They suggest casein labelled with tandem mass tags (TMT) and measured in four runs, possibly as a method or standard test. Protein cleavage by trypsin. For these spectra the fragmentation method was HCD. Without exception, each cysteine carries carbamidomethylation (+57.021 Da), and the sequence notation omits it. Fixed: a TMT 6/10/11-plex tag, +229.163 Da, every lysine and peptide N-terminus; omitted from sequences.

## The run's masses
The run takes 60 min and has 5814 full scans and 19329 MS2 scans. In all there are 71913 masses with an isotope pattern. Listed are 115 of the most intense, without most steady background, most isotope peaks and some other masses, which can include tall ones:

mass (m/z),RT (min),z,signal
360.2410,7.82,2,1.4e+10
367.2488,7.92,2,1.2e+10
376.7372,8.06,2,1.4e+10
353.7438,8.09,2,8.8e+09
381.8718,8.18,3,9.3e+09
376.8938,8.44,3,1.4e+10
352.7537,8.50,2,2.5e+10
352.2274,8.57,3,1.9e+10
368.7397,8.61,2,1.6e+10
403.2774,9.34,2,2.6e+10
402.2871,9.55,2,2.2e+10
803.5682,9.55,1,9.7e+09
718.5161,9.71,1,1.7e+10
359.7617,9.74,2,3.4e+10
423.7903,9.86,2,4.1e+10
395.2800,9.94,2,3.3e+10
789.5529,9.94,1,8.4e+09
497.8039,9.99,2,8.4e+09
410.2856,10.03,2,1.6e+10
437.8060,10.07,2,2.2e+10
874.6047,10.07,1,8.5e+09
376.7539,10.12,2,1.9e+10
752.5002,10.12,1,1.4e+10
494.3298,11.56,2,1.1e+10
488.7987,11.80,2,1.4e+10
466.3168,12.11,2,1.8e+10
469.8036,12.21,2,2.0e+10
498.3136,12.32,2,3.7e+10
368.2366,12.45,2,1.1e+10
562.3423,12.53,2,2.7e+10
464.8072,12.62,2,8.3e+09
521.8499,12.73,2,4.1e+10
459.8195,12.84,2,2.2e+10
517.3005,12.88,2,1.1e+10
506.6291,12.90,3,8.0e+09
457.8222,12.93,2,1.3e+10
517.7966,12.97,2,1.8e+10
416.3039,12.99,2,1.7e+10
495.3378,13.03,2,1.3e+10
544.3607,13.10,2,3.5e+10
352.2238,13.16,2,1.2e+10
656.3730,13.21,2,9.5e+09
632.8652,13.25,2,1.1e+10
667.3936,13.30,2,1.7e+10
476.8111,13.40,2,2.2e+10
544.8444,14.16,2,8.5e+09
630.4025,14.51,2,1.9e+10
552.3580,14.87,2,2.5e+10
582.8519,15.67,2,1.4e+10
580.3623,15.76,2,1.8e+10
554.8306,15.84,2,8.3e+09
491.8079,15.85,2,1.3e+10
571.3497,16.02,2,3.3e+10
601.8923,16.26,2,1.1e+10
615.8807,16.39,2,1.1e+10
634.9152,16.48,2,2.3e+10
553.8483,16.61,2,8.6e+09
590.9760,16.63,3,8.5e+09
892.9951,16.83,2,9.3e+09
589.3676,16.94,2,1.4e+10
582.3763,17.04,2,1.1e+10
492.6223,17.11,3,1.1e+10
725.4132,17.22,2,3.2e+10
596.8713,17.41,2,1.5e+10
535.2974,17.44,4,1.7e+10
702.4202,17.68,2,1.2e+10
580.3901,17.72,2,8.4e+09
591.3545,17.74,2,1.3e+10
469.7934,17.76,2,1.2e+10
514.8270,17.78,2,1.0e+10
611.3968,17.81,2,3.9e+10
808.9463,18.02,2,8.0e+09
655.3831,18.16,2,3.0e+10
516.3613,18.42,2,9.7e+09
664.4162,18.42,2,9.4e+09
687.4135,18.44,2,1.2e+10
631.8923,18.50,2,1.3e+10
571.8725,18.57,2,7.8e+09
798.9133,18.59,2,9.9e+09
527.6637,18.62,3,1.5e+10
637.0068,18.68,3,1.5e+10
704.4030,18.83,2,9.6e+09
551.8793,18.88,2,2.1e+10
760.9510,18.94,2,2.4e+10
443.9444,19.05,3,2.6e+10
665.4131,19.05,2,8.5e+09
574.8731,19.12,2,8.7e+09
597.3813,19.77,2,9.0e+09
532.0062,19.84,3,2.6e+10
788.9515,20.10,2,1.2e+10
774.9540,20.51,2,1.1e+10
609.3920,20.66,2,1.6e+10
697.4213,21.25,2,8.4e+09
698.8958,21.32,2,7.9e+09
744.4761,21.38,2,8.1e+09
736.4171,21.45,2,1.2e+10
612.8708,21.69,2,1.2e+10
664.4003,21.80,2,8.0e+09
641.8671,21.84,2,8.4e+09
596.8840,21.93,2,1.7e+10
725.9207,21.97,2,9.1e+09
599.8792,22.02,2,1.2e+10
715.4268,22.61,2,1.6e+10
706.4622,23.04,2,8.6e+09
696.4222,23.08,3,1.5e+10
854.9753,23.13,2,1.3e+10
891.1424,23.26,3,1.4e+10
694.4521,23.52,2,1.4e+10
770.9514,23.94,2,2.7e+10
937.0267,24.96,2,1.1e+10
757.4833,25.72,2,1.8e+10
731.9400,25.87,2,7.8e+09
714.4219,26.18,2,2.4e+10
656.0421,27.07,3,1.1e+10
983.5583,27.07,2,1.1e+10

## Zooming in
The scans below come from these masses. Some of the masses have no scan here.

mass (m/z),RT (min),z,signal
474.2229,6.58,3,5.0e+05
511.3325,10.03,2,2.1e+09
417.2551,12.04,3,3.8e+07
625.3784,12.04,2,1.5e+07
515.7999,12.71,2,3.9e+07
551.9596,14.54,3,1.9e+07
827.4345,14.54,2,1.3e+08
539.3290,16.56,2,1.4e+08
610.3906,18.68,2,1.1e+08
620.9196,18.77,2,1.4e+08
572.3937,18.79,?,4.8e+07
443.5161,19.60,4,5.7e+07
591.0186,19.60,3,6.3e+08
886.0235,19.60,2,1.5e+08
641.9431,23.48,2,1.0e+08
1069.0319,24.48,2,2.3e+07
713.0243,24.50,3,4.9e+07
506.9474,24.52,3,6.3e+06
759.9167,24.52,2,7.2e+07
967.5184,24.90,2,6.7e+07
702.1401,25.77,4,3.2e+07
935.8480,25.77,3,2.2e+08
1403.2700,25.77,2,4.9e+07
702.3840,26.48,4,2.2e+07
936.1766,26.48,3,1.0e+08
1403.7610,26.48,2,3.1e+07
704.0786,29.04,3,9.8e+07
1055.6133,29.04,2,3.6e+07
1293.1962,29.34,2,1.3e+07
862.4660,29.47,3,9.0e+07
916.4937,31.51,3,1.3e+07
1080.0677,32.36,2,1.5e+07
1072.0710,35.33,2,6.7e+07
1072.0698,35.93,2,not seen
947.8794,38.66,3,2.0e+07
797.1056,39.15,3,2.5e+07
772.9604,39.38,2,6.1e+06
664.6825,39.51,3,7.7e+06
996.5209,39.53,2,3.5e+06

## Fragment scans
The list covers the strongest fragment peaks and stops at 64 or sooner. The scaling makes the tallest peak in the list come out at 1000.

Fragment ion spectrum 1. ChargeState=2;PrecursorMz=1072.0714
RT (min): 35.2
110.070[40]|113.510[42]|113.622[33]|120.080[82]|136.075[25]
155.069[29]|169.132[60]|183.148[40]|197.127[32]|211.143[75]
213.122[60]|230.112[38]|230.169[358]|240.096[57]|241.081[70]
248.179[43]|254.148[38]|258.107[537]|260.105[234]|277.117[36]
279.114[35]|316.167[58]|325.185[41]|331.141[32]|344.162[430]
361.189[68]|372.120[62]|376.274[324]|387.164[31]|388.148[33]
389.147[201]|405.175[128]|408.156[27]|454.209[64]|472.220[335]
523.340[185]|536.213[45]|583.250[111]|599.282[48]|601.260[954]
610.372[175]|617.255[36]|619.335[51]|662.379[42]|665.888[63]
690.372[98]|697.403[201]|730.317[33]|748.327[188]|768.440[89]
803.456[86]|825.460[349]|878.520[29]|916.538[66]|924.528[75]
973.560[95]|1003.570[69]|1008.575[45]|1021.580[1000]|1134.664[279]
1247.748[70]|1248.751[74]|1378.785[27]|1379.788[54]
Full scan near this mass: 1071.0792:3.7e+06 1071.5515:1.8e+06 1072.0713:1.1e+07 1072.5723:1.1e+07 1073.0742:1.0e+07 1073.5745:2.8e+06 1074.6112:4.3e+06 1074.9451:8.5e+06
Peptide call: MQEFMILPVGASSFK
Confidence in the match: fairly high
Peak annotations:
m/z 120.080: immonium F
m/z 230.169: whole tag
m/z 254.148: PVG internal
m/z 325.185: PVGA internal
m/z 376.274: y1
m/z 387.164: QEF-H2O internal
m/z 405.175: QEF internal
m/z 408.156: EFM internal
m/z 523.340: y2
m/z 536.213: QEFM internal
m/z 610.372: y3
m/z 697.403: y4
m/z 768.440: y5
m/z 825.460: y6
m/z 924.528: y7
m/z 1003.570: y8-H2O
m/z 1021.580: y8
m/z 1134.664: y9
m/z 1247.748: y10
m/z 1248.751: y10 isotope
m/z 1378.785: y11

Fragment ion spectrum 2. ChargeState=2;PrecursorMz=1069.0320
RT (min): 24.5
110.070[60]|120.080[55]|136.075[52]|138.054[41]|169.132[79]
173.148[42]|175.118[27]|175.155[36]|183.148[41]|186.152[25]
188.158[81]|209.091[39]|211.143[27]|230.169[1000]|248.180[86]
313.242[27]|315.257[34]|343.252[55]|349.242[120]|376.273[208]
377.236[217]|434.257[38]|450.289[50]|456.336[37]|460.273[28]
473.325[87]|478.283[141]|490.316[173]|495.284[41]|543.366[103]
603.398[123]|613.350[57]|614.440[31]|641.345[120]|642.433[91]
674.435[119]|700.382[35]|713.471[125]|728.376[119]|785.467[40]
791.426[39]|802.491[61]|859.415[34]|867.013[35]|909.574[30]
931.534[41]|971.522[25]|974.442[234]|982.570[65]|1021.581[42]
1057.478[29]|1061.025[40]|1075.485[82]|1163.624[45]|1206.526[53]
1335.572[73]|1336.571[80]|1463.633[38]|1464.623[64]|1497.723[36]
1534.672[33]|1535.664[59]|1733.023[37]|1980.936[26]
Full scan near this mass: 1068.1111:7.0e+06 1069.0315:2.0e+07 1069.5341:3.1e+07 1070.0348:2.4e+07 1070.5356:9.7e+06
Peptide call: FTYSMDTMEQALNK
Confidence in the match: high
Peak annotations:
m/z 120.080: immonium F
m/z 136.075: immonium Y
m/z 230.169: whole tag
m/z 349.242: a1
m/z 376.273: y1
m/z 377.236: b1
m/z 450.289: a2
m/z 460.273: b2-H2O
m/z 478.283: b2
m/z 490.316: y2
m/z 603.398: y3
m/z 613.350: a3
m/z 641.345: b3
m/z 674.435: y4
m/z 700.382: a4
m/z 728.376: b4
m/z 785.467: y5-NH3
m/z 802.491: y5
m/z 859.415: b5
m/z 931.534: y6
m/z 974.442: b6
m/z 1057.478: b7-H2O
m/z 1075.485: b7
m/z 1163.624: y8
m/z 1206.526: b8
m/z 1335.572: b9
m/z 1336.571: b9 isotope
m/z 1463.633: b10
m/z 1534.672: b11
m/z 1535.664: b11 isotope

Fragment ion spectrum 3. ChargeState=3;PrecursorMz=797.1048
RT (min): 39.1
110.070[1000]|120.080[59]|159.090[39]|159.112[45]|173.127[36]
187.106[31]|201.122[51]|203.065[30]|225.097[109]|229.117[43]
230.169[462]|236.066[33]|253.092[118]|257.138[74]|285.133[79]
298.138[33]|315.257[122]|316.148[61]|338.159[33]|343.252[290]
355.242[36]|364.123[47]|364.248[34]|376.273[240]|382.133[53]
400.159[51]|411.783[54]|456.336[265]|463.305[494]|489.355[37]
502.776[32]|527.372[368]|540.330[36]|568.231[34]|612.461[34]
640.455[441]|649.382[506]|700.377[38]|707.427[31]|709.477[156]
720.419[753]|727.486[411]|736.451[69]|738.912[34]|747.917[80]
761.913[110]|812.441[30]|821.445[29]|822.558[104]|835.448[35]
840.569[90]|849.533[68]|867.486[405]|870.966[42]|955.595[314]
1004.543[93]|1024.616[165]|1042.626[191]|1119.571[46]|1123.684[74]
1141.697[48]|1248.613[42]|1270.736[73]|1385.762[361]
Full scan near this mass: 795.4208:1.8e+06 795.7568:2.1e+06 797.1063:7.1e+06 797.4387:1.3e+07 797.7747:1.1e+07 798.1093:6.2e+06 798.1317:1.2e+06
Peptide call: LIALSIDSVEDHFAWSK
Confidence in the match: high
Peak annotations:
m/z 110.070: immonium H
m/z 120.080: immonium F
m/z 159.090: immonium W
m/z 159.112: SV-CO internal
m/z 173.127: LS-CO internal
m/z 187.106: SV internal
m/z 201.122: LS internal
m/z 203.065: DS internal
m/z 225.097: DH-CO internal
m/z 229.117: ID internal
m/z 230.169: whole tag
m/z 253.092: DH internal
m/z 257.138: HF-CO internal
m/z 285.133: HF internal
m/z 298.138: SID-H2O internal
m/z 315.257: a1
m/z 316.148: SID internal
m/z 343.252: b1
m/z 364.123: EDH-H2O internal
m/z 376.273: y1
m/z 382.133: EDH internal
m/z 400.159: DHF internal
m/z 456.336: b2
m/z 463.305: y2
m/z 502.776: y6 2+
m/z 527.372: b3
m/z 612.461: a4
m/z 640.455: b4
m/z 649.382: y3
m/z 709.477: b5-H2O
m/z 720.419: y4
m/z 727.486: b5
m/z 761.913: b12 2+
m/z 822.558: b6-H2O
m/z 835.448: b13 2+
m/z 840.569: b6
m/z 867.486: y5
m/z 870.966: b14 2+
m/z 955.595: b7
m/z 1004.543: y6
m/z 1024.616: b8-H2O
m/z 1042.626: b8
m/z 1119.571: y7
m/z 1123.684: b9-H2O
m/z 1141.697: b9
m/z 1248.613: y8
m/z 1270.736: b10
m/z 1385.762: b11

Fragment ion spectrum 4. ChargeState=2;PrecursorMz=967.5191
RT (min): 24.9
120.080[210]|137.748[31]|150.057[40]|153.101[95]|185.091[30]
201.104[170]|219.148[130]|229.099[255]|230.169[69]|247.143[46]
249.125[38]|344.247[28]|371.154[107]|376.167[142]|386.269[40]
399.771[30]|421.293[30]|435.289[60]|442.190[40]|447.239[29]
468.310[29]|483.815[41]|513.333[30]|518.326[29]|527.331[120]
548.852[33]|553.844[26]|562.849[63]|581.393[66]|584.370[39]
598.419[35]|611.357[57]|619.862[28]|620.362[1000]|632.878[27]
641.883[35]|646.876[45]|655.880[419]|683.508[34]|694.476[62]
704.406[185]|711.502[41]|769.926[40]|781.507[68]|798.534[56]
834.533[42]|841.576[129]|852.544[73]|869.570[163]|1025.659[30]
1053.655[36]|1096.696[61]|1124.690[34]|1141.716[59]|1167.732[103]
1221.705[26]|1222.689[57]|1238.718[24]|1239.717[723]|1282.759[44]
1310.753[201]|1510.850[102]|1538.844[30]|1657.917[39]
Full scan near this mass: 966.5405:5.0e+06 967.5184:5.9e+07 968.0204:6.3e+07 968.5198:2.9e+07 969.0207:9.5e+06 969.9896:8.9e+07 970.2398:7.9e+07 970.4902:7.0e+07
Peptide call: RVIISAPSADAPMFVM
Confidence in the match: high
Peak annotations:
m/z 120.080: immonium F
m/z 150.057: y1
m/z 185.091: PS internal
m/z 201.104: PM-CO internal
m/z 219.148: FV-CO internal
m/z 229.099: PM internal
m/z 230.169: whole tag
m/z 247.143: FV internal
m/z 249.125: y2
m/z 371.154: PSAD internal
m/z 376.167: PMF internal
m/z 386.269: b1
m/z 442.190: PSADA internal
m/z 468.310: b2-NH3
m/z 518.326: b8-H2O 2+
m/z 527.331: b8 2+
m/z 553.844: b9-H2O 2+
m/z 562.849: b9 2+
m/z 581.393: b3-NH3
m/z 598.419: b3
m/z 611.357: b10-H2O 2+
m/z 620.362: b10 2+
m/z 646.876: b11-H2O 2+
m/z 655.880: b11 2+
m/z 683.508: a4
m/z 694.476: b4-NH3
m/z 704.406: b12 2+
m/z 711.502: b4
m/z 769.926: b13 2+
m/z 781.507: b5-NH3
m/z 798.534: b5
m/z 841.576: a6
m/z 852.544: b6-NH3
m/z 869.570: b6
m/z 1025.659: a8
m/z 1053.655: b8
m/z 1096.696: a9
m/z 1124.690: b9
m/z 1221.705: b10-H2O
m/z 1222.689: b10-NH3
m/z 1239.717: b10
m/z 1282.759: a11
m/z 1310.753: b11
m/z 1510.850: a13
m/z 1538.844: b13

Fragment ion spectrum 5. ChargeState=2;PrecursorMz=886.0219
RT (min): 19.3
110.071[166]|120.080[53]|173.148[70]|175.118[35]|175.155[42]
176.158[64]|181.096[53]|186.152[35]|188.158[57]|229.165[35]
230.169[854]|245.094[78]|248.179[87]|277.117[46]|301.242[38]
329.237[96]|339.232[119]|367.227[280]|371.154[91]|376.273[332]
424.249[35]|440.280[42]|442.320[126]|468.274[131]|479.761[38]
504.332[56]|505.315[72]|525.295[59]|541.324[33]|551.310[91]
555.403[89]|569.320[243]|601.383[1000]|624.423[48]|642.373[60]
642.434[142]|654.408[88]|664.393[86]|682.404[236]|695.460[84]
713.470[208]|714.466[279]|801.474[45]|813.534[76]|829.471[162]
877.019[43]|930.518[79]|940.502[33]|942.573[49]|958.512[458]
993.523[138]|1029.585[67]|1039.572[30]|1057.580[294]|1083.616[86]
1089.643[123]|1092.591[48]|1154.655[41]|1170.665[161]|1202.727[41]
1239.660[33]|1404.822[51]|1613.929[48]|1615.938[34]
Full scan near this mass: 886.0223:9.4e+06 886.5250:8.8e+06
Peptide call: HTTIFEVLPQK
Confidence in the match: high
Peak annotations:
m/z 110.071: immonium H
m/z 120.080: immonium F
m/z 230.169: whole tag
m/z 277.117: FE internal
m/z 339.232: a1
m/z 367.227: b1
m/z 376.273: y1
m/z 440.280: a2
m/z 468.274: b2
m/z 479.761: b6 2+
m/z 504.332: y2
m/z 541.324: a3
m/z 551.310: b3-H2O
m/z 569.320: b3
m/z 601.383: y3
m/z 654.408: a4
m/z 664.393: b4-H2O
m/z 682.404: b4
m/z 714.466: y4
m/z 801.474: a5
m/z 813.534: y5
m/z 829.471: b5
m/z 877.019: parent-H2O 2+
m/z 930.518: a6
m/z 940.502: b6-H2O
m/z 942.573: y6
m/z 958.512: b6
m/z 1029.585: a7
m/z 1039.572: b7-H2O
m/z 1057.580: b7
m/z 1089.643: y7
m/z 1170.665: b8
m/z 1202.727: y8
m/z 1404.822: y10

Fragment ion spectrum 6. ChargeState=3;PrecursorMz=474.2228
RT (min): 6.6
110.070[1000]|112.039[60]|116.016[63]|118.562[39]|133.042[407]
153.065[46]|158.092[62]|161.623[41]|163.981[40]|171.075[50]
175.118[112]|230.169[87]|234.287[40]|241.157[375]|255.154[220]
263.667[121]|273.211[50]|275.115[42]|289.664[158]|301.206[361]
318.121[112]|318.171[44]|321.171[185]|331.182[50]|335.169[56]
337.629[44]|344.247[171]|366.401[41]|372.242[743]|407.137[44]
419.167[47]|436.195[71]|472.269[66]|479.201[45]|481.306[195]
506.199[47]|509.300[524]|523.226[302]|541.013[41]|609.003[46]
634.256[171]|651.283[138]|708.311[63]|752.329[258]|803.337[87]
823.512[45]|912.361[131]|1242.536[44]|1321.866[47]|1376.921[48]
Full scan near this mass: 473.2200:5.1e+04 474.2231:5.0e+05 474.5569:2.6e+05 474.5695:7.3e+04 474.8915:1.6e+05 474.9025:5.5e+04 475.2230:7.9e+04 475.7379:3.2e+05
Peptide call: AAHCTQSTCR
Confidence in the match: high
Peak annotations:
m/z 110.070: immonium H
m/z 133.042: immonium C(cam)
m/z 158.092: y1-NH3
m/z 175.118: y1
m/z 230.169: whole tag
m/z 255.154: b3 2+
m/z 273.211: a1
m/z 301.206: b1
m/z 318.121: y2-NH3
m/z 335.169: b4 2+
m/z 344.247: a2
m/z 372.242: b2
m/z 419.167: y3-NH3
m/z 436.195: y3
m/z 481.306: a3
m/z 506.199: y4-NH3
m/z 509.300: b3
m/z 523.226: y4
m/z 634.256: y5-NH3
m/z 651.283: y5
m/z 752.329: y6
m/z 912.361: y7

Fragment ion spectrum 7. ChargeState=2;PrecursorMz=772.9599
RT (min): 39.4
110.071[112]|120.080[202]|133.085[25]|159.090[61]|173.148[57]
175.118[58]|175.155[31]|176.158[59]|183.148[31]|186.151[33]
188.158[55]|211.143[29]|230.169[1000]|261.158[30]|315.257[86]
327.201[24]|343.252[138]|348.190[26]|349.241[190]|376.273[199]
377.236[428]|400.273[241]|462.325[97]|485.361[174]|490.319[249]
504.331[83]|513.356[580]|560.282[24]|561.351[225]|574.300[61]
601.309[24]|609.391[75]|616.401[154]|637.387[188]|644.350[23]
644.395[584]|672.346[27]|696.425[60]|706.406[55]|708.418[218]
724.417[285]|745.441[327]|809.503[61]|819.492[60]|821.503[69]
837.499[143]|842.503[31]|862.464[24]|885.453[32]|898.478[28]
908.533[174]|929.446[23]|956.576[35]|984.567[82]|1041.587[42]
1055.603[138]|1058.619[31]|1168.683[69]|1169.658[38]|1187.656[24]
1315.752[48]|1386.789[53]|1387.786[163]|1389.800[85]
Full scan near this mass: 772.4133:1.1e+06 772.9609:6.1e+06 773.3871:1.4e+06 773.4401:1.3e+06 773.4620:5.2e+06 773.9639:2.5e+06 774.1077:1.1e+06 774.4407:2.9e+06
Peptide call: FLFSLFGQK
Confidence in the match: high
Peak annotations:
m/z 120.080: immonium F
m/z 230.169: whole tag
m/z 261.158: LF internal
m/z 348.190: LFS internal
m/z 349.241: a1
m/z 376.273: y1
m/z 377.236: b1
m/z 462.325: a2
m/z 490.319: b2
m/z 504.331: y2
m/z 561.351: y3
m/z 609.391: a3
m/z 637.387: b3
m/z 696.425: a4
m/z 706.406: b4-H2O
m/z 708.418: y4
m/z 724.417: b4
m/z 809.503: a5
m/z 819.492: b5-H2O
m/z 821.503: y5
m/z 837.499: b5
m/z 908.533: y6
m/z 956.576: a6
m/z 984.567: b6
m/z 1041.587: b7
m/z 1055.603: y7
m/z 1168.683: y8
m/z 1169.658: b8

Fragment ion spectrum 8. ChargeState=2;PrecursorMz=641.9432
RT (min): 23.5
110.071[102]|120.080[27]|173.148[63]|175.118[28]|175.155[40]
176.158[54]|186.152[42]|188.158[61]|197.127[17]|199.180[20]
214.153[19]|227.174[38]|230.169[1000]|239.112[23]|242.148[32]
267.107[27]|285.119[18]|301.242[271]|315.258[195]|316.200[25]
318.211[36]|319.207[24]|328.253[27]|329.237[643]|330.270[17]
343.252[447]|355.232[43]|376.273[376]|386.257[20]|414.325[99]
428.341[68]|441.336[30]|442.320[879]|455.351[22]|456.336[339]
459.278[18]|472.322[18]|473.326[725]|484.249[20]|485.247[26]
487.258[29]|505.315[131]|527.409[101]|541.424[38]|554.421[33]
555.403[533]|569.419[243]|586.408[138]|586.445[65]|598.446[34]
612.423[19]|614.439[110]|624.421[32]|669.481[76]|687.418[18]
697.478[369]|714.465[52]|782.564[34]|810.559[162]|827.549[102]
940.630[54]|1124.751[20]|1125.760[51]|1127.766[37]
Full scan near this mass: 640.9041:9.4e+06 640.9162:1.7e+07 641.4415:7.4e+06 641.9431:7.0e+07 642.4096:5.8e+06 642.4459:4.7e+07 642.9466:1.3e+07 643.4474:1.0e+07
Peptide call: LILQLPK
Confidence in the match: fairly high
Could also be: ILLQLPK, very low; LLLQIPK, very low
Mass alone cannot separate the I and L versions.
Peak annotations under the best match:
m/z 230.169: whole tag
m/z 315.258: a1
m/z 343.252: b1
m/z 355.232: ILQ internal
m/z 376.273: y1
m/z 428.341: a2
m/z 456.336: b2
m/z 473.326: y2
m/z 541.424: a3
m/z 569.419: b3
m/z 586.408: y3
m/z 669.481: a4
m/z 697.478: b4
m/z 714.465: y4
m/z 782.564: a5
m/z 810.559: b5
m/z 827.549: y5
m/z 940.630: y6

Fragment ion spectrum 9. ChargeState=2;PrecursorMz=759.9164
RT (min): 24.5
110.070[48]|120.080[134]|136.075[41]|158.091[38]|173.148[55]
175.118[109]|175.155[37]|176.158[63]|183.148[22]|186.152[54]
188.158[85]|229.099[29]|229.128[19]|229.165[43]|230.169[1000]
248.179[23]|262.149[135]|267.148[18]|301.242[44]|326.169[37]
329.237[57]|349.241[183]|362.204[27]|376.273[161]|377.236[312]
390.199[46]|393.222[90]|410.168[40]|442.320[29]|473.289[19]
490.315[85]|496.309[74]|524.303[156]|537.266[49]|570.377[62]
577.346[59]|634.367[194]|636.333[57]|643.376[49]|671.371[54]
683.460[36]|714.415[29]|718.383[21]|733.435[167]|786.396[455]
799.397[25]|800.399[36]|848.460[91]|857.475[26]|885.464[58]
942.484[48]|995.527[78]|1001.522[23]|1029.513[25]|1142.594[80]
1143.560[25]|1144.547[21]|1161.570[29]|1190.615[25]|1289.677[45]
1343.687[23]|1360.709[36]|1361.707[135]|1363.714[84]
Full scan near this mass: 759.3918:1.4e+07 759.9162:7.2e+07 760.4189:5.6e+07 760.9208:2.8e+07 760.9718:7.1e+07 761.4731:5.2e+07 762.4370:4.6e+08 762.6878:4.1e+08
Peptide call: FFFDVGSNK
Confidence in the match: high
Peak annotations:
m/z 120.080: immonium F
m/z 230.169: whole tag
m/z 349.241: a1
m/z 376.273: y1
m/z 377.236: b1
m/z 410.168: FFD internal
m/z 473.289: y2-NH3
m/z 490.315: y2
m/z 496.309: a2
m/z 524.303: b2
m/z 577.346: y3
m/z 634.367: y4
m/z 643.376: a3
m/z 671.371: b3
m/z 733.435: y5
m/z 786.396: b4
m/z 848.460: y6
m/z 857.475: a5
m/z 885.464: b5
m/z 942.484: b6
m/z 995.527: y7
m/z 1001.522: a7
m/z 1029.513: b7
m/z 1142.594: y8
m/z 1143.560: b8

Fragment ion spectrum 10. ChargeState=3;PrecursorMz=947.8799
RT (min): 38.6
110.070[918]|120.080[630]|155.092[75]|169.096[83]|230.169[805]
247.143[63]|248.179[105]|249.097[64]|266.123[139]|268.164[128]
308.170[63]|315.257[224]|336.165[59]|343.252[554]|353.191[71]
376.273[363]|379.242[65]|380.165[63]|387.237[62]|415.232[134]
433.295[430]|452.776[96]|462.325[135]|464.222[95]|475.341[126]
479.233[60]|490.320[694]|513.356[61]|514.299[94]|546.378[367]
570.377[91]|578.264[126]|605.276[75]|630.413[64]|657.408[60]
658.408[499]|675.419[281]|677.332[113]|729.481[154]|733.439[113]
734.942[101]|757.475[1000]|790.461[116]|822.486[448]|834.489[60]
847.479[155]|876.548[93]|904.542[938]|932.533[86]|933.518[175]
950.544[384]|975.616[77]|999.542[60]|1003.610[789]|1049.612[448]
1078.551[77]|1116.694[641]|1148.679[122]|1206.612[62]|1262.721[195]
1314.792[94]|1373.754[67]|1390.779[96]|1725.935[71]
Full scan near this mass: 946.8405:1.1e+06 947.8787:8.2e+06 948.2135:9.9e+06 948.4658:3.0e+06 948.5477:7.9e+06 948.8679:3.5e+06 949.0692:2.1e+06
Peptide call: LFPAVFVLPTHQNVVQFELGK
Confidence in the match: high
Peak annotations:
m/z 110.070: immonium H
m/z 120.080: immonium F
m/z 169.096: PA internal
m/z 230.169: whole tag
m/z 247.143: VF internal
m/z 266.123: HQ internal
m/z 268.164: PAV internal
m/z 315.257: a1
m/z 336.165: PTH internal
m/z 343.252: b1
m/z 376.273: y1
m/z 380.165: HQN internal
m/z 415.232: FPAV internal
m/z 433.295: y2
m/z 462.325: a2
m/z 464.222: PTHQ internal
m/z 479.233: HQNV internal
m/z 490.320: b2
m/z 514.299: PAVFV internal
m/z 546.378: y3
m/z 578.264: PTHQN internal
m/z 630.413: a4
m/z 657.408: y4-H2O
m/z 658.408: b4
m/z 675.419: y4
m/z 677.332: PTHQNV internal
m/z 729.481: a5
m/z 757.475: b5
m/z 790.461: b12 2+
m/z 822.486: y5
m/z 847.479: b13 2+
m/z 876.548: a6
m/z 904.542: b6
m/z 932.533: y6-H2O
m/z 933.518: y6-NH3
m/z 950.544: y6
m/z 975.616: a7
m/z 1003.610: b7
m/z 1049.612: y7
m/z 1116.694: b8
m/z 1148.679: y8
m/z 1262.721: y9
m/z 1314.792: b10
m/z 1373.754: y10-NH3
m/z 1390.779: y10
m/z 1725.935: y13

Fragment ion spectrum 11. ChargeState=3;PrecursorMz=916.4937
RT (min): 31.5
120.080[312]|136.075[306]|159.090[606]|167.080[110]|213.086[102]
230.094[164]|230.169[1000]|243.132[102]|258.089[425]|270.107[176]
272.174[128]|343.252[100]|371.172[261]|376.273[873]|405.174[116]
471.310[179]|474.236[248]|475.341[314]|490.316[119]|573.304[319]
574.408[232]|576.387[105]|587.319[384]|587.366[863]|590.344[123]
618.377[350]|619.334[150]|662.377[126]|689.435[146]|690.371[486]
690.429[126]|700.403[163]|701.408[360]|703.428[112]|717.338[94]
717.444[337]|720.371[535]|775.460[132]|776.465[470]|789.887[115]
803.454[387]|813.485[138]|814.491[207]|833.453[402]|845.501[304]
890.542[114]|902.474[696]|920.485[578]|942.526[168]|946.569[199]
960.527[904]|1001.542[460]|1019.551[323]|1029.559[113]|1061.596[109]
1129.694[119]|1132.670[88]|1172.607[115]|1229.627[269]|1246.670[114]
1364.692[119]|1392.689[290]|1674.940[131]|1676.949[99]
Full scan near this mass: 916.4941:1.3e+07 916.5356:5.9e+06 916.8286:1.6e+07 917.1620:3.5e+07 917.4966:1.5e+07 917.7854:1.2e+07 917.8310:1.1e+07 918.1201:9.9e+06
Peptide call: GLAFVQDPDGYWIEILNPNK
Confidence in the match: high
Peak annotations:
m/z 120.080: immonium F
m/z 136.075: immonium Y
m/z 159.090: immonium W
m/z 230.169: whole tag
m/z 270.107: PDG internal
m/z 376.273: y1
m/z 471.310: b3
m/z 490.316: y2
m/z 587.366: y3
m/z 618.377: b4
m/z 701.408: y4
m/z 717.444: b5
m/z 814.491: y5
m/z 845.501: b6
m/z 960.527: b7
m/z 1172.607: b9
m/z 1229.627: b10
m/z 1364.692: a11
m/z 1392.689: b11

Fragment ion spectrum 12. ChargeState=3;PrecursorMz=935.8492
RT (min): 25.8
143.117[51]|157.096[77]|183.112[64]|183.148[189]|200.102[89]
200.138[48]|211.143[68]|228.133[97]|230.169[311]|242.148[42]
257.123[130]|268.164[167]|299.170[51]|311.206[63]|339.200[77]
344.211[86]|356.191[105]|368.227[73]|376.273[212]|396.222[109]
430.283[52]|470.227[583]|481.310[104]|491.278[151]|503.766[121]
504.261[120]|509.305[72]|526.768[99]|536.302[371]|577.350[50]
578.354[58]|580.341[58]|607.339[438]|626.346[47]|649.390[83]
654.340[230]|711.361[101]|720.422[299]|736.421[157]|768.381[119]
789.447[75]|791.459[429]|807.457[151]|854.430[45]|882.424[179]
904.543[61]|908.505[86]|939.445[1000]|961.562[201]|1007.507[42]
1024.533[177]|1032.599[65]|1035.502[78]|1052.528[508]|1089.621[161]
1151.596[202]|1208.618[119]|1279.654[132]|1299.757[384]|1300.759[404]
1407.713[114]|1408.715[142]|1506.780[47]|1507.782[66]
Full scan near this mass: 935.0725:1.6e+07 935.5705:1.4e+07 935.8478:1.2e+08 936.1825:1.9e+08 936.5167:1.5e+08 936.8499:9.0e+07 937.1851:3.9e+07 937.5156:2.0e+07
Peptide call: NFYGGNGIVGAQVPLGAGIALACK
Confidence in the match: high
Peak annotations:
m/z 157.096: VG internal
m/z 183.148: PL-CO internal
m/z 200.102: AQ internal
m/z 200.138: QV-CO internal
m/z 211.143: PL internal
m/z 228.133: QV internal
m/z 230.169: whole tag
m/z 242.148: LGA internal
m/z 257.123: GAQ internal
m/z 268.164: PLG internal
m/z 299.170: AQV internal
m/z 339.200: PLGA internal
m/z 344.211: b1
m/z 356.191: VGAQ internal
m/z 376.273: y1
m/z 396.222: AQVP internal
m/z 491.278: b2
m/z 509.305: PLGAGI internal
m/z 536.302: y2
m/z 607.339: y3
m/z 626.346: a3
m/z 654.340: b3
m/z 711.361: b4
m/z 720.422: y4
m/z 768.381: b5
m/z 791.459: y5
m/z 854.430: a6
m/z 882.424: b6
m/z 904.543: y6
m/z 939.445: b7
m/z 961.562: y7
m/z 1024.533: a8
m/z 1032.599: y8
m/z 1035.502: b8-NH3
m/z 1052.528: b8
m/z 1089.621: y9
m/z 1151.596: b9
m/z 1208.618: b10
m/z 1279.654: b11
m/z 1299.757: y11
m/z 1300.759: y11 isotope
m/z 1407.713: b12
m/z 1408.715: b12 isotope
m/z 1506.780: b13
m/z 1507.782: b13 isotope

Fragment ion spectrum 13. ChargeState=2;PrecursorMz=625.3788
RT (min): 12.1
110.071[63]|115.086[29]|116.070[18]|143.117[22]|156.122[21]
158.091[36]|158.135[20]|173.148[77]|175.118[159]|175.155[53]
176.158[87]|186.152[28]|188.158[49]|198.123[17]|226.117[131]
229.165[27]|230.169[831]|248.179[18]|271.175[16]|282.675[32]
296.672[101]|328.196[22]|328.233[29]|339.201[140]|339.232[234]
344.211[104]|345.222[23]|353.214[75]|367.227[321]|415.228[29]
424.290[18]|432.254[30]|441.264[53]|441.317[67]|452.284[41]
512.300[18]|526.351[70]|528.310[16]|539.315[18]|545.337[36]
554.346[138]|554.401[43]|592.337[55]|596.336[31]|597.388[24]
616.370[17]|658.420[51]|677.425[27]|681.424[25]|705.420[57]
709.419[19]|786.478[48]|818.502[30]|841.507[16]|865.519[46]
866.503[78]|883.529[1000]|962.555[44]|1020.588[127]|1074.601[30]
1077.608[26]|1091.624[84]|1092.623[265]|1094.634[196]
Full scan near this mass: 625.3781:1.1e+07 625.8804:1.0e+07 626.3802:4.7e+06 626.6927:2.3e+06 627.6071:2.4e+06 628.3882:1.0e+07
Peptide call: HPQLLSGIR
Confidence in the match: high
Peak annotations:
m/z 110.071: immonium H
m/z 158.091: y1-NH3
m/z 175.118: y1
m/z 198.123: PQ-CO internal
m/z 226.117: PQ internal
m/z 230.169: whole tag
m/z 271.175: y2-NH3
m/z 328.196: y3-NH3
m/z 339.201: PQL internal
m/z 339.232: a1
m/z 344.211: b4-H2O 2+
m/z 345.222: y3
m/z 353.214: b4 2+
m/z 367.227: b1
m/z 415.228: y4-NH3
m/z 432.254: y4
m/z 452.284: PQLL internal
m/z 528.310: y5-NH3
m/z 539.315: PQLLS internal
m/z 545.337: y5
m/z 592.337: b3
m/z 596.336: PQLLSG internal
m/z 616.370: parent-H2O 2+
m/z 658.420: y6
m/z 677.425: a4
m/z 705.420: b4
m/z 786.478: y7
m/z 818.502: b5
m/z 865.519: y8-H2O
m/z 866.503: y8-NH3
m/z 883.529: y8
m/z 962.555: b7

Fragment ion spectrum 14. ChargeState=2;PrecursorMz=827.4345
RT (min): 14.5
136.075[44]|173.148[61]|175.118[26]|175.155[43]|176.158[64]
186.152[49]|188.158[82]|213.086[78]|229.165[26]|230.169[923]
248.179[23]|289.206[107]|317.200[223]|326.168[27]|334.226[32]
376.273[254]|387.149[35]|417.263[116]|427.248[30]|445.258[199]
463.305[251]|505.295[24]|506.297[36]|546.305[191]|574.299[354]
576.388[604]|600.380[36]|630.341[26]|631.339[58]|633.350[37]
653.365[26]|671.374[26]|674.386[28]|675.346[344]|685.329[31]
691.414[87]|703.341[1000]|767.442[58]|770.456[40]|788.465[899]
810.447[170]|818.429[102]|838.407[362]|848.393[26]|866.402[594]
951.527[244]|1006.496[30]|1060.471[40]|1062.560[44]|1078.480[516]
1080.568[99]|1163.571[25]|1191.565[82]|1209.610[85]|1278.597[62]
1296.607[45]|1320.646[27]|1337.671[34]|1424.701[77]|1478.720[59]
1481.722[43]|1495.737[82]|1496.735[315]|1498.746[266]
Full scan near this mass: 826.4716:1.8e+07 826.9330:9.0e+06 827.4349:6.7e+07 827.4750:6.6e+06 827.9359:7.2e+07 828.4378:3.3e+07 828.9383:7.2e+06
Peptide call: SQEEYPDLSK
Confidence in the match: high
Peak annotations:
m/z 136.075: immonium Y
m/z 213.086: PD internal
m/z 230.169: whole tag
m/z 289.206: a1
m/z 317.200: b1
m/z 326.168: PDL internal
m/z 376.273: y1
m/z 387.149: QEE internal
m/z 417.263: a2
m/z 427.248: b2-H2O
m/z 445.258: b2
m/z 463.305: y2
m/z 546.305: a3
m/z 574.299: b3
m/z 576.388: y3
m/z 674.386: y4-NH3
m/z 675.346: a4
m/z 685.329: b4-H2O
m/z 691.414: y4
m/z 703.341: b4
m/z 770.456: y5-H2O
m/z 788.465: y5
m/z 818.429: parent-H2O 2+
m/z 838.407: a5
m/z 848.393: b5-H2O
m/z 866.402: b5
m/z 951.527: y6
m/z 1060.471: b7-H2O
m/z 1062.560: y7-H2O
m/z 1078.480: b7
m/z 1080.568: y7
m/z 1163.571: a8
m/z 1191.565: b8
m/z 1209.610: y8
m/z 1278.597: b9
m/z 1320.646: y9-NH3
m/z 1337.671: y9

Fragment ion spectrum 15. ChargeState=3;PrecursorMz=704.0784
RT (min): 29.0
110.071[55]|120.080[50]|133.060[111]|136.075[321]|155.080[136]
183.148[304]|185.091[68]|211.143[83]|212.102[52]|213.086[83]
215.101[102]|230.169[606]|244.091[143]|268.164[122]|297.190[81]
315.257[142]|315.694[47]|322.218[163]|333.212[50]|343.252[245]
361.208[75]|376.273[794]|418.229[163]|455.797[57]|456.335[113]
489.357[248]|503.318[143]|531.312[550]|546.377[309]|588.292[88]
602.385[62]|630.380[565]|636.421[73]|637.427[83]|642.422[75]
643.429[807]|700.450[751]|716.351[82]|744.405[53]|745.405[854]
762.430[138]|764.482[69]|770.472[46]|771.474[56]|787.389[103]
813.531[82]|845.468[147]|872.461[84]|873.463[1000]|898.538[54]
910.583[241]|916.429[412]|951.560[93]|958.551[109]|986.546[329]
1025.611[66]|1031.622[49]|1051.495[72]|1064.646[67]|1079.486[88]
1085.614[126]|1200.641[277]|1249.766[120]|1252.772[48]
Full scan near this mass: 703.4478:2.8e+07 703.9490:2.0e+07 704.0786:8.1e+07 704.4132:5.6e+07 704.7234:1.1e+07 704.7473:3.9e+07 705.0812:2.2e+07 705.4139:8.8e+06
Peptide call: MGLVDQLVDPLGPGIK
Confidence in the match: high
Peak annotations:
m/z 155.080: GP internal
m/z 183.148: PL-CO internal
m/z 185.091: DP-CO internal
m/z 211.143: PL internal
m/z 212.102: GPG internal
m/z 213.086: DP internal
m/z 215.101: VD internal
m/z 230.169: whole tag
m/z 244.091: DQ internal
m/z 268.164: PLG internal
m/z 322.218: y4 2+
m/z 333.212: a1
m/z 361.208: b1
m/z 376.273: y1
m/z 418.229: b2
m/z 455.797: y7 2+
m/z 489.357: y2
m/z 503.318: a3
m/z 531.312: b3
m/z 546.377: y3
m/z 602.385: a4
m/z 630.380: b4
m/z 643.429: y4
m/z 700.450: y5
m/z 745.405: b5
m/z 813.531: y6
m/z 845.468: a6
m/z 873.463: b6
m/z 910.583: y7
m/z 958.551: a7
m/z 986.546: b7
m/z 1025.611: y8
m/z 1085.614: b8
m/z 1200.641: b9

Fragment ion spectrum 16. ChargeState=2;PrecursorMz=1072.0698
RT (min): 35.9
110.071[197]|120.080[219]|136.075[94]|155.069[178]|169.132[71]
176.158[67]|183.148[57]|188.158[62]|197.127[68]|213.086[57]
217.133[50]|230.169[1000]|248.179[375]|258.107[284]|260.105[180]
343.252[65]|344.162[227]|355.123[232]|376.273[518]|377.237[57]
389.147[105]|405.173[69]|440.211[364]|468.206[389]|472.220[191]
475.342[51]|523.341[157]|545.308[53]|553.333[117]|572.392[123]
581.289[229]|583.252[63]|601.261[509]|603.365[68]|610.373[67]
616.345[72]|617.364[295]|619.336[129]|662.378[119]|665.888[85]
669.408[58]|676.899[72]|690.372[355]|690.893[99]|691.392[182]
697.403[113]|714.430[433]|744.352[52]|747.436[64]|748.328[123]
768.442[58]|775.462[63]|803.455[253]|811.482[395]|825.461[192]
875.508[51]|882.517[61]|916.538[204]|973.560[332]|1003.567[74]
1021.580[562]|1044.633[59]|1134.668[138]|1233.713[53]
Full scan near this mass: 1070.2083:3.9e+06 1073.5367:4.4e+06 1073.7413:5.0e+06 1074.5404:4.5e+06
The same precursor as scan 1. The peaks in common include scan 1's y1, y2, y3, y4, y5, y6, y8 and y9.
Peptide call: MQEFMILPVGASSFK
Confidence in the match: fairly high
Peak annotations:
m/z 120.080: immonium F
m/z 230.169: whole tag
m/z 376.273: y1
m/z 523.341: y2
m/z 610.373: y3
m/z 697.403: y4
m/z 768.442: y5
m/z 825.461: y6
m/z 1003.567: y8-H2O
m/z 1021.580: y8
m/z 1134.668: y9

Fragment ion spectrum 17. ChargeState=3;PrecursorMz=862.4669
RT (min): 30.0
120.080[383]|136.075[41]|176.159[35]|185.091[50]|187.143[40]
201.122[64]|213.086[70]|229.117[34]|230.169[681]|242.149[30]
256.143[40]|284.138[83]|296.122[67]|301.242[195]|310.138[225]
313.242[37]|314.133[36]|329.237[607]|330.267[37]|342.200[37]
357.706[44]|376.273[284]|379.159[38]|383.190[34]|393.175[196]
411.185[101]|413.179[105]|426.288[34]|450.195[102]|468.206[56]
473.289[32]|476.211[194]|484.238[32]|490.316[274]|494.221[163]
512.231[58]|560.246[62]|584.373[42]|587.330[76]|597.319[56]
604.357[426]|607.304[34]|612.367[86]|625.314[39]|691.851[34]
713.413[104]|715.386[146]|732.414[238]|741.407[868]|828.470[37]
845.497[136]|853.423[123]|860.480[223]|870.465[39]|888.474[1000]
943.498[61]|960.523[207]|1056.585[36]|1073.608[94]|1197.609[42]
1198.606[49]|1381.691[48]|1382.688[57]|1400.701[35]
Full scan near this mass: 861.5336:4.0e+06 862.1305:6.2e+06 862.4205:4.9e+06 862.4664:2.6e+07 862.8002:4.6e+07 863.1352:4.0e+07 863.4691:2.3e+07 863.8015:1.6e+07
Peptide call: VPWEFPPDTTLLDLQNNK
Confidence in the match: high
Peak annotations:
m/z 120.080: immonium F
m/z 185.091: PD-CO internal
m/z 201.122: LD-CO internal
m/z 213.086: PD internal
m/z 229.117: LD internal
m/z 230.169: whole tag
m/z 242.149: LQ internal
m/z 256.143: PW-CO internal
m/z 284.138: PW internal
m/z 296.122: PDT-H2O internal
m/z 301.242: a1
m/z 310.138: PPD internal
m/z 314.133: PDT internal
m/z 329.237: b1
m/z 342.200: LLD internal
m/z 376.273: y1
m/z 411.185: PPDT internal
m/z 413.179: PWE internal
m/z 426.288: b2
m/z 473.289: y2-NH3
m/z 490.316: y2
m/z 512.231: PPDTT internal
m/z 560.246: PWEF internal
m/z 584.373: a3
m/z 587.330: y3-NH3
m/z 604.357: y3
m/z 612.367: b3
m/z 625.314: PPDTTL internal
m/z 713.413: a4
m/z 715.386: y4-NH3
m/z 732.414: y4
m/z 741.407: b4
m/z 828.470: y5-NH3
m/z 845.497: y5
m/z 860.480: a5
m/z 870.465: b5-H2O
m/z 888.474: b5
m/z 943.498: y6-NH3
m/z 960.523: y6
m/z 1056.585: y7-NH3
m/z 1073.608: y7
m/z 1197.609: b8
m/z 1198.606: b8 isotope
m/z 1381.691: b10-H2O
m/z 1382.688: b10-H2O isotope

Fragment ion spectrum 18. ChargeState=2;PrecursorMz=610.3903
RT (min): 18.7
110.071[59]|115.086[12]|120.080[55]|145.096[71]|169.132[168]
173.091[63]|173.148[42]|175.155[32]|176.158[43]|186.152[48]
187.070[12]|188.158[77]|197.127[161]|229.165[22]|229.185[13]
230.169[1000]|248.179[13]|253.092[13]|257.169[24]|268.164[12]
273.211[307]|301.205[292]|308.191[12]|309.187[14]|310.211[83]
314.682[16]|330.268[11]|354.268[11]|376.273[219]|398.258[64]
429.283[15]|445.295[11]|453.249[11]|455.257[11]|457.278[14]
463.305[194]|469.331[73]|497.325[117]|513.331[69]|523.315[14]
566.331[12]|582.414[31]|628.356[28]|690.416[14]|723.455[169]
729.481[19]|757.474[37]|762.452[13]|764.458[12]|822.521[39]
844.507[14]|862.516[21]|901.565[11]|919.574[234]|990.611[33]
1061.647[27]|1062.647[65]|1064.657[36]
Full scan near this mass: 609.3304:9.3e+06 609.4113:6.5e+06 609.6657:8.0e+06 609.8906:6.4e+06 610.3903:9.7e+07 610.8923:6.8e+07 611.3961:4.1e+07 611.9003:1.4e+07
Peptide call: APVLFSK
Confidence in the match: fairly high
Peak annotations:
m/z 120.080: immonium F
m/z 169.132: PV-CO internal
m/z 197.127: PV internal
m/z 230.169: whole tag
m/z 273.211: a1
m/z 301.205: b1
m/z 310.211: PVL internal
m/z 376.273: y1
m/z 398.258: b2
m/z 445.295: y2-H2O
m/z 457.278: PVLF internal
m/z 463.305: y2
m/z 469.331: a3
m/z 497.325: b3
m/z 723.455: y4
m/z 729.481: a5
m/z 757.474: b5
m/z 822.521: y5
m/z 844.507: b6
m/z 901.565: y6-H2O
m/z 919.574: y6

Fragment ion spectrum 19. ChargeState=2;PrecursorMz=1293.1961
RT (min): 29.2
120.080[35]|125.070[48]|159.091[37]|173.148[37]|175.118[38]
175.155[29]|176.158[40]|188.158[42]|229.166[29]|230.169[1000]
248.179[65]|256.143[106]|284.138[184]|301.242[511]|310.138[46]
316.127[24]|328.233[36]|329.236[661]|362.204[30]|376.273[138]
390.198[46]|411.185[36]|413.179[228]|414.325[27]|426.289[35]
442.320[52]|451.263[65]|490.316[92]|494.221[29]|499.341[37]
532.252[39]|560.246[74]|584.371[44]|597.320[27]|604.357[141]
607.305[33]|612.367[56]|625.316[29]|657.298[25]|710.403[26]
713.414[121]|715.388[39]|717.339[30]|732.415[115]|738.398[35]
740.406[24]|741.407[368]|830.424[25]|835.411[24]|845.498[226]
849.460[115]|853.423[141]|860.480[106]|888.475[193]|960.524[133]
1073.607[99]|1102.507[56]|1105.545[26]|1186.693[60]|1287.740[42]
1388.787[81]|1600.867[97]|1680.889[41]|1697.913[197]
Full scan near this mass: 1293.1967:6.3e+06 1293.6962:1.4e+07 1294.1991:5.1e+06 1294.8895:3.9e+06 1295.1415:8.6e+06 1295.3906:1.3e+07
The same neutral mass as scan 17, at another charge. Recurring here: that scan's b5, y1, y2, y3, y4, y5, y6 and y7.
Peptide call: VPWEFPPDTTLLDLQNNK
Confidence in the match: high
Peak annotations:
m/z 120.080: immonium F
m/z 159.091: immonium W
m/z 230.169: whole tag
m/z 256.143: PW-CO internal
m/z 284.138: PW internal
m/z 301.242: a1
m/z 310.138: PPD internal
m/z 316.127: WE internal
m/z 329.236: b1
m/z 376.273: y1
m/z 411.185: PPDT internal
m/z 413.179: PWE internal
m/z 426.289: b2
m/z 490.316: y2
m/z 560.246: PWEF internal
m/z 584.371: a3
m/z 604.357: y3
m/z 612.367: b3
m/z 625.316: PPDTTL internal
m/z 657.298: PWEFP internal
m/z 713.414: a4
m/z 715.388: y4-NH3
m/z 732.415: y4
m/z 741.407: b4
m/z 845.498: y5
m/z 849.460: y13 2+
m/z 860.480: a5
m/z 888.475: b5
m/z 960.524: y6
m/z 1073.607: y7
m/z 1186.693: y8
m/z 1287.740: y9
m/z 1388.787: y10
m/z 1600.867: y12
m/z 1680.889: y13-NH3
m/z 1697.913: y13

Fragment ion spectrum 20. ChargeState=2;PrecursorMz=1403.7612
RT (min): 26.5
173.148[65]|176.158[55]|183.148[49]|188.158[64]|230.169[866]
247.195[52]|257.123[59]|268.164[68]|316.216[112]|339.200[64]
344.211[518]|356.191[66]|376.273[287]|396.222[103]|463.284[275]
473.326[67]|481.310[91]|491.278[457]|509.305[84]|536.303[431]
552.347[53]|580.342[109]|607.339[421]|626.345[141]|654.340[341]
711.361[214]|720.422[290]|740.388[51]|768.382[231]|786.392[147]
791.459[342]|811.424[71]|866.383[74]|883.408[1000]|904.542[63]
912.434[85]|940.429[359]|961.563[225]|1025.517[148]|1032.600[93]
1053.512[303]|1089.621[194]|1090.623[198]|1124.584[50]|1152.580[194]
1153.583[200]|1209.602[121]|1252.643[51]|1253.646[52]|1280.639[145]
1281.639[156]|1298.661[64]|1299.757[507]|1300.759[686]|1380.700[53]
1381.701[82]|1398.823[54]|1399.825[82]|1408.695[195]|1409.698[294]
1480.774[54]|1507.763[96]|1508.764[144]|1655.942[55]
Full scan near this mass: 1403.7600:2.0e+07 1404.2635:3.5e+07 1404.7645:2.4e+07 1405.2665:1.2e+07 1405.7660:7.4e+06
Against scan 12, this peptide measures about 0.98 Da heavier. Recurring here: scan 12's y3, y4, y5, y6, y7, y8, y9 and y11. Moved by the same mass: scan 12's b6 to 883.408, b7 to 940.429, b8 to 1053.512, b9 to 1152.580, b10 to 1209.602.
Peptide call: NFYGGN(+0.98)GIVGAQVPLGAGIALACK
Confidence in the match: high
Peak annotations:
m/z 230.169: whole tag
m/z 257.123: GAQ internal
m/z 268.164: PLG internal
m/z 316.216: a1
m/z 339.200: PLGA internal
m/z 344.211: b1
m/z 356.191: VGAQ internal
m/z 376.273: y1
m/z 396.222: AQVP internal
m/z 463.284: a2
m/z 491.278: b2
m/z 509.305: PLGAGI internal
m/z 536.303: y2
m/z 607.339: y3
m/z 626.345: a3
m/z 654.340: b3
m/z 711.361: b4
m/z 720.422: y4
m/z 740.388: a5
m/z 768.382: b5
m/z 791.459: y5
m/z 866.383: b6-NH3
m/z 883.408: b6
m/z 904.542: y6
m/z 912.434: a7
m/z 940.429: b7
m/z 961.563: y7
m/z 1025.517: a8
m/z 1032.600: y8
m/z 1053.512: b8
m/z 1089.621: y9
m/z 1090.623: y9 isotope
m/z 1124.584: a9
m/z 1152.580: b9
m/z 1153.583: b9 isotope
m/z 1209.602: b10
m/z 1252.643: a11
m/z 1253.646: a11 isotope
m/z 1280.639: b11
m/z 1281.639: b11 isotope
m/z 1299.757: y11
m/z 1300.759: y11 isotope
m/z 1380.700: a12
m/z 1381.701: a12 isotope
m/z 1398.823: y12
m/z 1399.825: y12 isotope
m/z 1408.695: b12
m/z 1409.698: b12 isotope
m/z 1507.763: b13
m/z 1508.764: b13 isotope

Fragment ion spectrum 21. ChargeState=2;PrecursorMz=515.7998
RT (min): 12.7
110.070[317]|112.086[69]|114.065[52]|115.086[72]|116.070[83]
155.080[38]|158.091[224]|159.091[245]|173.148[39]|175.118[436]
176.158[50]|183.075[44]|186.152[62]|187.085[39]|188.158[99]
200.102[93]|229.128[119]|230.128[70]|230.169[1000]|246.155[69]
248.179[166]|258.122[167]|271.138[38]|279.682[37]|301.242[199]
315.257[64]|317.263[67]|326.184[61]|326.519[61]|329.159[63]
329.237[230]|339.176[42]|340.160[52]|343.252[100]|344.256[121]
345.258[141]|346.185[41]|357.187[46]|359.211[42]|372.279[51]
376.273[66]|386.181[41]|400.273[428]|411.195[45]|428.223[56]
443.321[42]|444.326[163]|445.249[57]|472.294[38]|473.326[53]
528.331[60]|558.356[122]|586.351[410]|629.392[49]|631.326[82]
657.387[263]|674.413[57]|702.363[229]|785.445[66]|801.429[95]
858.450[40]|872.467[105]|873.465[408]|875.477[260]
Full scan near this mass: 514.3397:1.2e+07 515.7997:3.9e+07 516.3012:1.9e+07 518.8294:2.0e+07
Peptide call: VAWAQAR
Confidence in the match: high
Peak annotations:
m/z 112.086: immonium R-NH3
m/z 158.091: y1-NH3
m/z 159.091: immonium W
m/z 175.118: y1
m/z 200.102: AQ internal
m/z 229.128: y2-NH3
m/z 230.128: AW-CO internal
m/z 230.169: whole tag
m/z 246.155: y2
m/z 258.122: AW internal
m/z 271.138: AQA internal
m/z 301.242: a1
m/z 329.159: AWA internal
m/z 329.237: b1
m/z 357.187: y3-NH3
m/z 372.279: a2
m/z 386.181: WAQ internal
m/z 400.273: b2
m/z 428.223: y4-NH3
m/z 445.249: y4
m/z 558.356: a3
m/z 586.351: b3
m/z 629.392: a4
m/z 631.326: y5
m/z 657.387: b4
m/z 702.363: y6
m/z 785.445: b5

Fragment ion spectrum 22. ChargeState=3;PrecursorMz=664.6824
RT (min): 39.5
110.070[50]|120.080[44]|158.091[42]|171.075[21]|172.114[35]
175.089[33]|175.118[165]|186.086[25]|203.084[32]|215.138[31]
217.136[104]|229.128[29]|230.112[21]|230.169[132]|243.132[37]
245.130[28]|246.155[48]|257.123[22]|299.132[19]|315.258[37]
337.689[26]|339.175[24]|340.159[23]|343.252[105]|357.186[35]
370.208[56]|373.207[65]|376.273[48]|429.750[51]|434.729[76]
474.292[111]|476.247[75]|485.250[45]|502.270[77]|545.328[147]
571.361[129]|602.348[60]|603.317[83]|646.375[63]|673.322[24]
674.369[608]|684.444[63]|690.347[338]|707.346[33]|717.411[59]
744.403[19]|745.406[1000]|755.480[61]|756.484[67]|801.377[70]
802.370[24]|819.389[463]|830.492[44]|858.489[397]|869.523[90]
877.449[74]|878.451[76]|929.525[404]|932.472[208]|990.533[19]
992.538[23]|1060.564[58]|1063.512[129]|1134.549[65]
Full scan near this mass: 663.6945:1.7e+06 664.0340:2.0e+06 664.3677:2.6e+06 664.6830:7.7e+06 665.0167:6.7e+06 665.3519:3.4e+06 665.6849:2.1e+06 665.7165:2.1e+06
Peptide call: LMAEALAMIESTQQAR
Confidence in the match: high
Peak annotations:
m/z 158.091: y1-NH3
m/z 175.089: MA-CO internal
m/z 175.118: y1
m/z 203.084: MA internal
m/z 215.138: IE-CO internal
m/z 217.136: MI-CO internal
m/z 229.128: y2-NH3
m/z 230.112: TQ internal
m/z 230.169: whole tag
m/z 243.132: IE internal
m/z 245.130: MI internal
m/z 246.155: y2
m/z 257.123: QQ internal
m/z 315.258: a1
m/z 343.252: b1
m/z 357.186: y3-NH3
m/z 474.292: b2
m/z 502.270: y4
m/z 545.328: b3
m/z 603.317: y5
m/z 646.375: a4
m/z 673.322: y6-NH3
m/z 674.369: b4
m/z 690.347: y6
m/z 717.411: a5
m/z 745.406: b5
m/z 801.377: y7-H2O
m/z 802.370: y7-NH3
m/z 819.389: y7
m/z 830.492: a6
m/z 858.489: b6
m/z 929.525: b7
m/z 932.472: y8
m/z 1060.564: b8
m/z 1063.512: y9
m/z 1134.549: y10
Probably mixed in: ILDIANMLGLSNTVMR (3+), giving b3 571.361, b4 684.444, y6 707.346, b5 755.480, b6 869.523, y8 877.449, y9 990.533

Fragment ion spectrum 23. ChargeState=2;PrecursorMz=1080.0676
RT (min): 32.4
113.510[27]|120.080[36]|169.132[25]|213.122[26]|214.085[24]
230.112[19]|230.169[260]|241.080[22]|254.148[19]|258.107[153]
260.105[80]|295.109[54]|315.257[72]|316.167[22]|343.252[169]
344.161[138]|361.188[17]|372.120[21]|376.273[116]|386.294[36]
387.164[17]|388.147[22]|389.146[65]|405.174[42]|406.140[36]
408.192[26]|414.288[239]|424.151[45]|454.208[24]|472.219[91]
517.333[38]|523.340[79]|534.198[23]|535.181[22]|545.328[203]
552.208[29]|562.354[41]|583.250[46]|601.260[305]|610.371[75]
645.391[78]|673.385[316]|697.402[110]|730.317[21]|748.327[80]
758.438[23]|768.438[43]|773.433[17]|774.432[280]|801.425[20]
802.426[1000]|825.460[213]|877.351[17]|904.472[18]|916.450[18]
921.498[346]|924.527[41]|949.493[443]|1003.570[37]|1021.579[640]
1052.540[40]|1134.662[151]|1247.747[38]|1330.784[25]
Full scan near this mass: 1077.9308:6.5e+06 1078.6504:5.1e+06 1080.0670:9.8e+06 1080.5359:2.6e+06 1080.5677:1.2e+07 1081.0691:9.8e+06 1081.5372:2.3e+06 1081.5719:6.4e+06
Peptide call: M(+15.99)QEFMILPVGASSFK
Confidence in the match: low
Could also be: MQEFM(+15.99)ILPVGASSFK, low
Same sequence; the site is what is uncertain.
Peak annotations under the best match:
m/z 120.080: immonium F
m/z 230.169: whole tag
m/z 254.148: PVG internal
m/z 376.273: y1
m/z 387.164: QEF-H2O internal
m/z 405.174: QEF internal
m/z 523.340: y2
m/z 610.371: y3
m/z 697.402: y4
m/z 768.438: y5
m/z 825.460: y6
m/z 924.527: y7
m/z 1003.570: y8-H2O
m/z 1021.579: y8
m/z 1134.662: y9
m/z 1247.747: y10

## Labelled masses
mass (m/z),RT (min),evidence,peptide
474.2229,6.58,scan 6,AAHCTQSTCR
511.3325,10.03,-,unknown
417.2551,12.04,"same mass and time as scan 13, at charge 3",HPQLLSGIR
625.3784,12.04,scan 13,HPQLLSGIR
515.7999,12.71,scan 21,VAWAQAR
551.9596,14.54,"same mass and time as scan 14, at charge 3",SQEEYPDLSK
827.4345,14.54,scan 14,SQEEYPDLSK
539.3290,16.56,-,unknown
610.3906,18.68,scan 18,APVLFSK
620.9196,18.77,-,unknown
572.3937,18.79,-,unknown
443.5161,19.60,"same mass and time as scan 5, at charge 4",HTTIFEVLPQK
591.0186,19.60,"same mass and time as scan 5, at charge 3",HTTIFEVLPQK
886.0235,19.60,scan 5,HTTIFEVLPQK
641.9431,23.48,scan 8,LILQLPK
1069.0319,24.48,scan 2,FTYSMDTMEQALNK
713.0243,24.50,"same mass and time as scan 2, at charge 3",FTYSMDTMEQALNK
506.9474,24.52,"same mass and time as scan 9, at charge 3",FFFDVGSNK
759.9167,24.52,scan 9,FFFDVGSNK
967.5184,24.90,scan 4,RVIISAPSADAPMFVM
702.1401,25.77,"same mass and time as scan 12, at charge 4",NFYGGNGIVGAQVPLGAGIALACK
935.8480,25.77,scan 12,NFYGGNGIVGAQVPLGAGIALACK
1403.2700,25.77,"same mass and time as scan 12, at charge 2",NFYGGNGIVGAQVPLGAGIALACK
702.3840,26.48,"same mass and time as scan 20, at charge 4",NFYGGN(+0.98)GIVGAQVPLGAGIALACK
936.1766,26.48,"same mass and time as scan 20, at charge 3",NFYGGN(+0.98)GIVGAQVPLGAGIALACK
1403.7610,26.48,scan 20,NFYGGN(+0.98)GIVGAQVPLGAGIALACK
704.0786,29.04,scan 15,MGLVDQLVDPLGPGIK
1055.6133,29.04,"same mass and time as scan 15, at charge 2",MGLVDQLVDPLGPGIK
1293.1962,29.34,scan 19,VPWEFPPDTTLLDLQNNK
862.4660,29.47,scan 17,VPWEFPPDTTLLDLQNNK
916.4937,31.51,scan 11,GLAFVQDPDGYWIEILNPNK
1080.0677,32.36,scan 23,M(+15.99)QEFMILPVGASSFK (site uncertain)
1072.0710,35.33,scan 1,MQEFMILPVGASSFK
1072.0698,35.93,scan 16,MQEFMILPVGASSFK
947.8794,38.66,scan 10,LFPAVFVLPTHQNVVQFELGK
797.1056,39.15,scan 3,LIALSIDSVEDHFAWSK
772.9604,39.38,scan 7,FLFSLFGQK
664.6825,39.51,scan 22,LMAEALAMIESTQQAR
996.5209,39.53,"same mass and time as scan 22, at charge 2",LMAEALAMIESTQQAR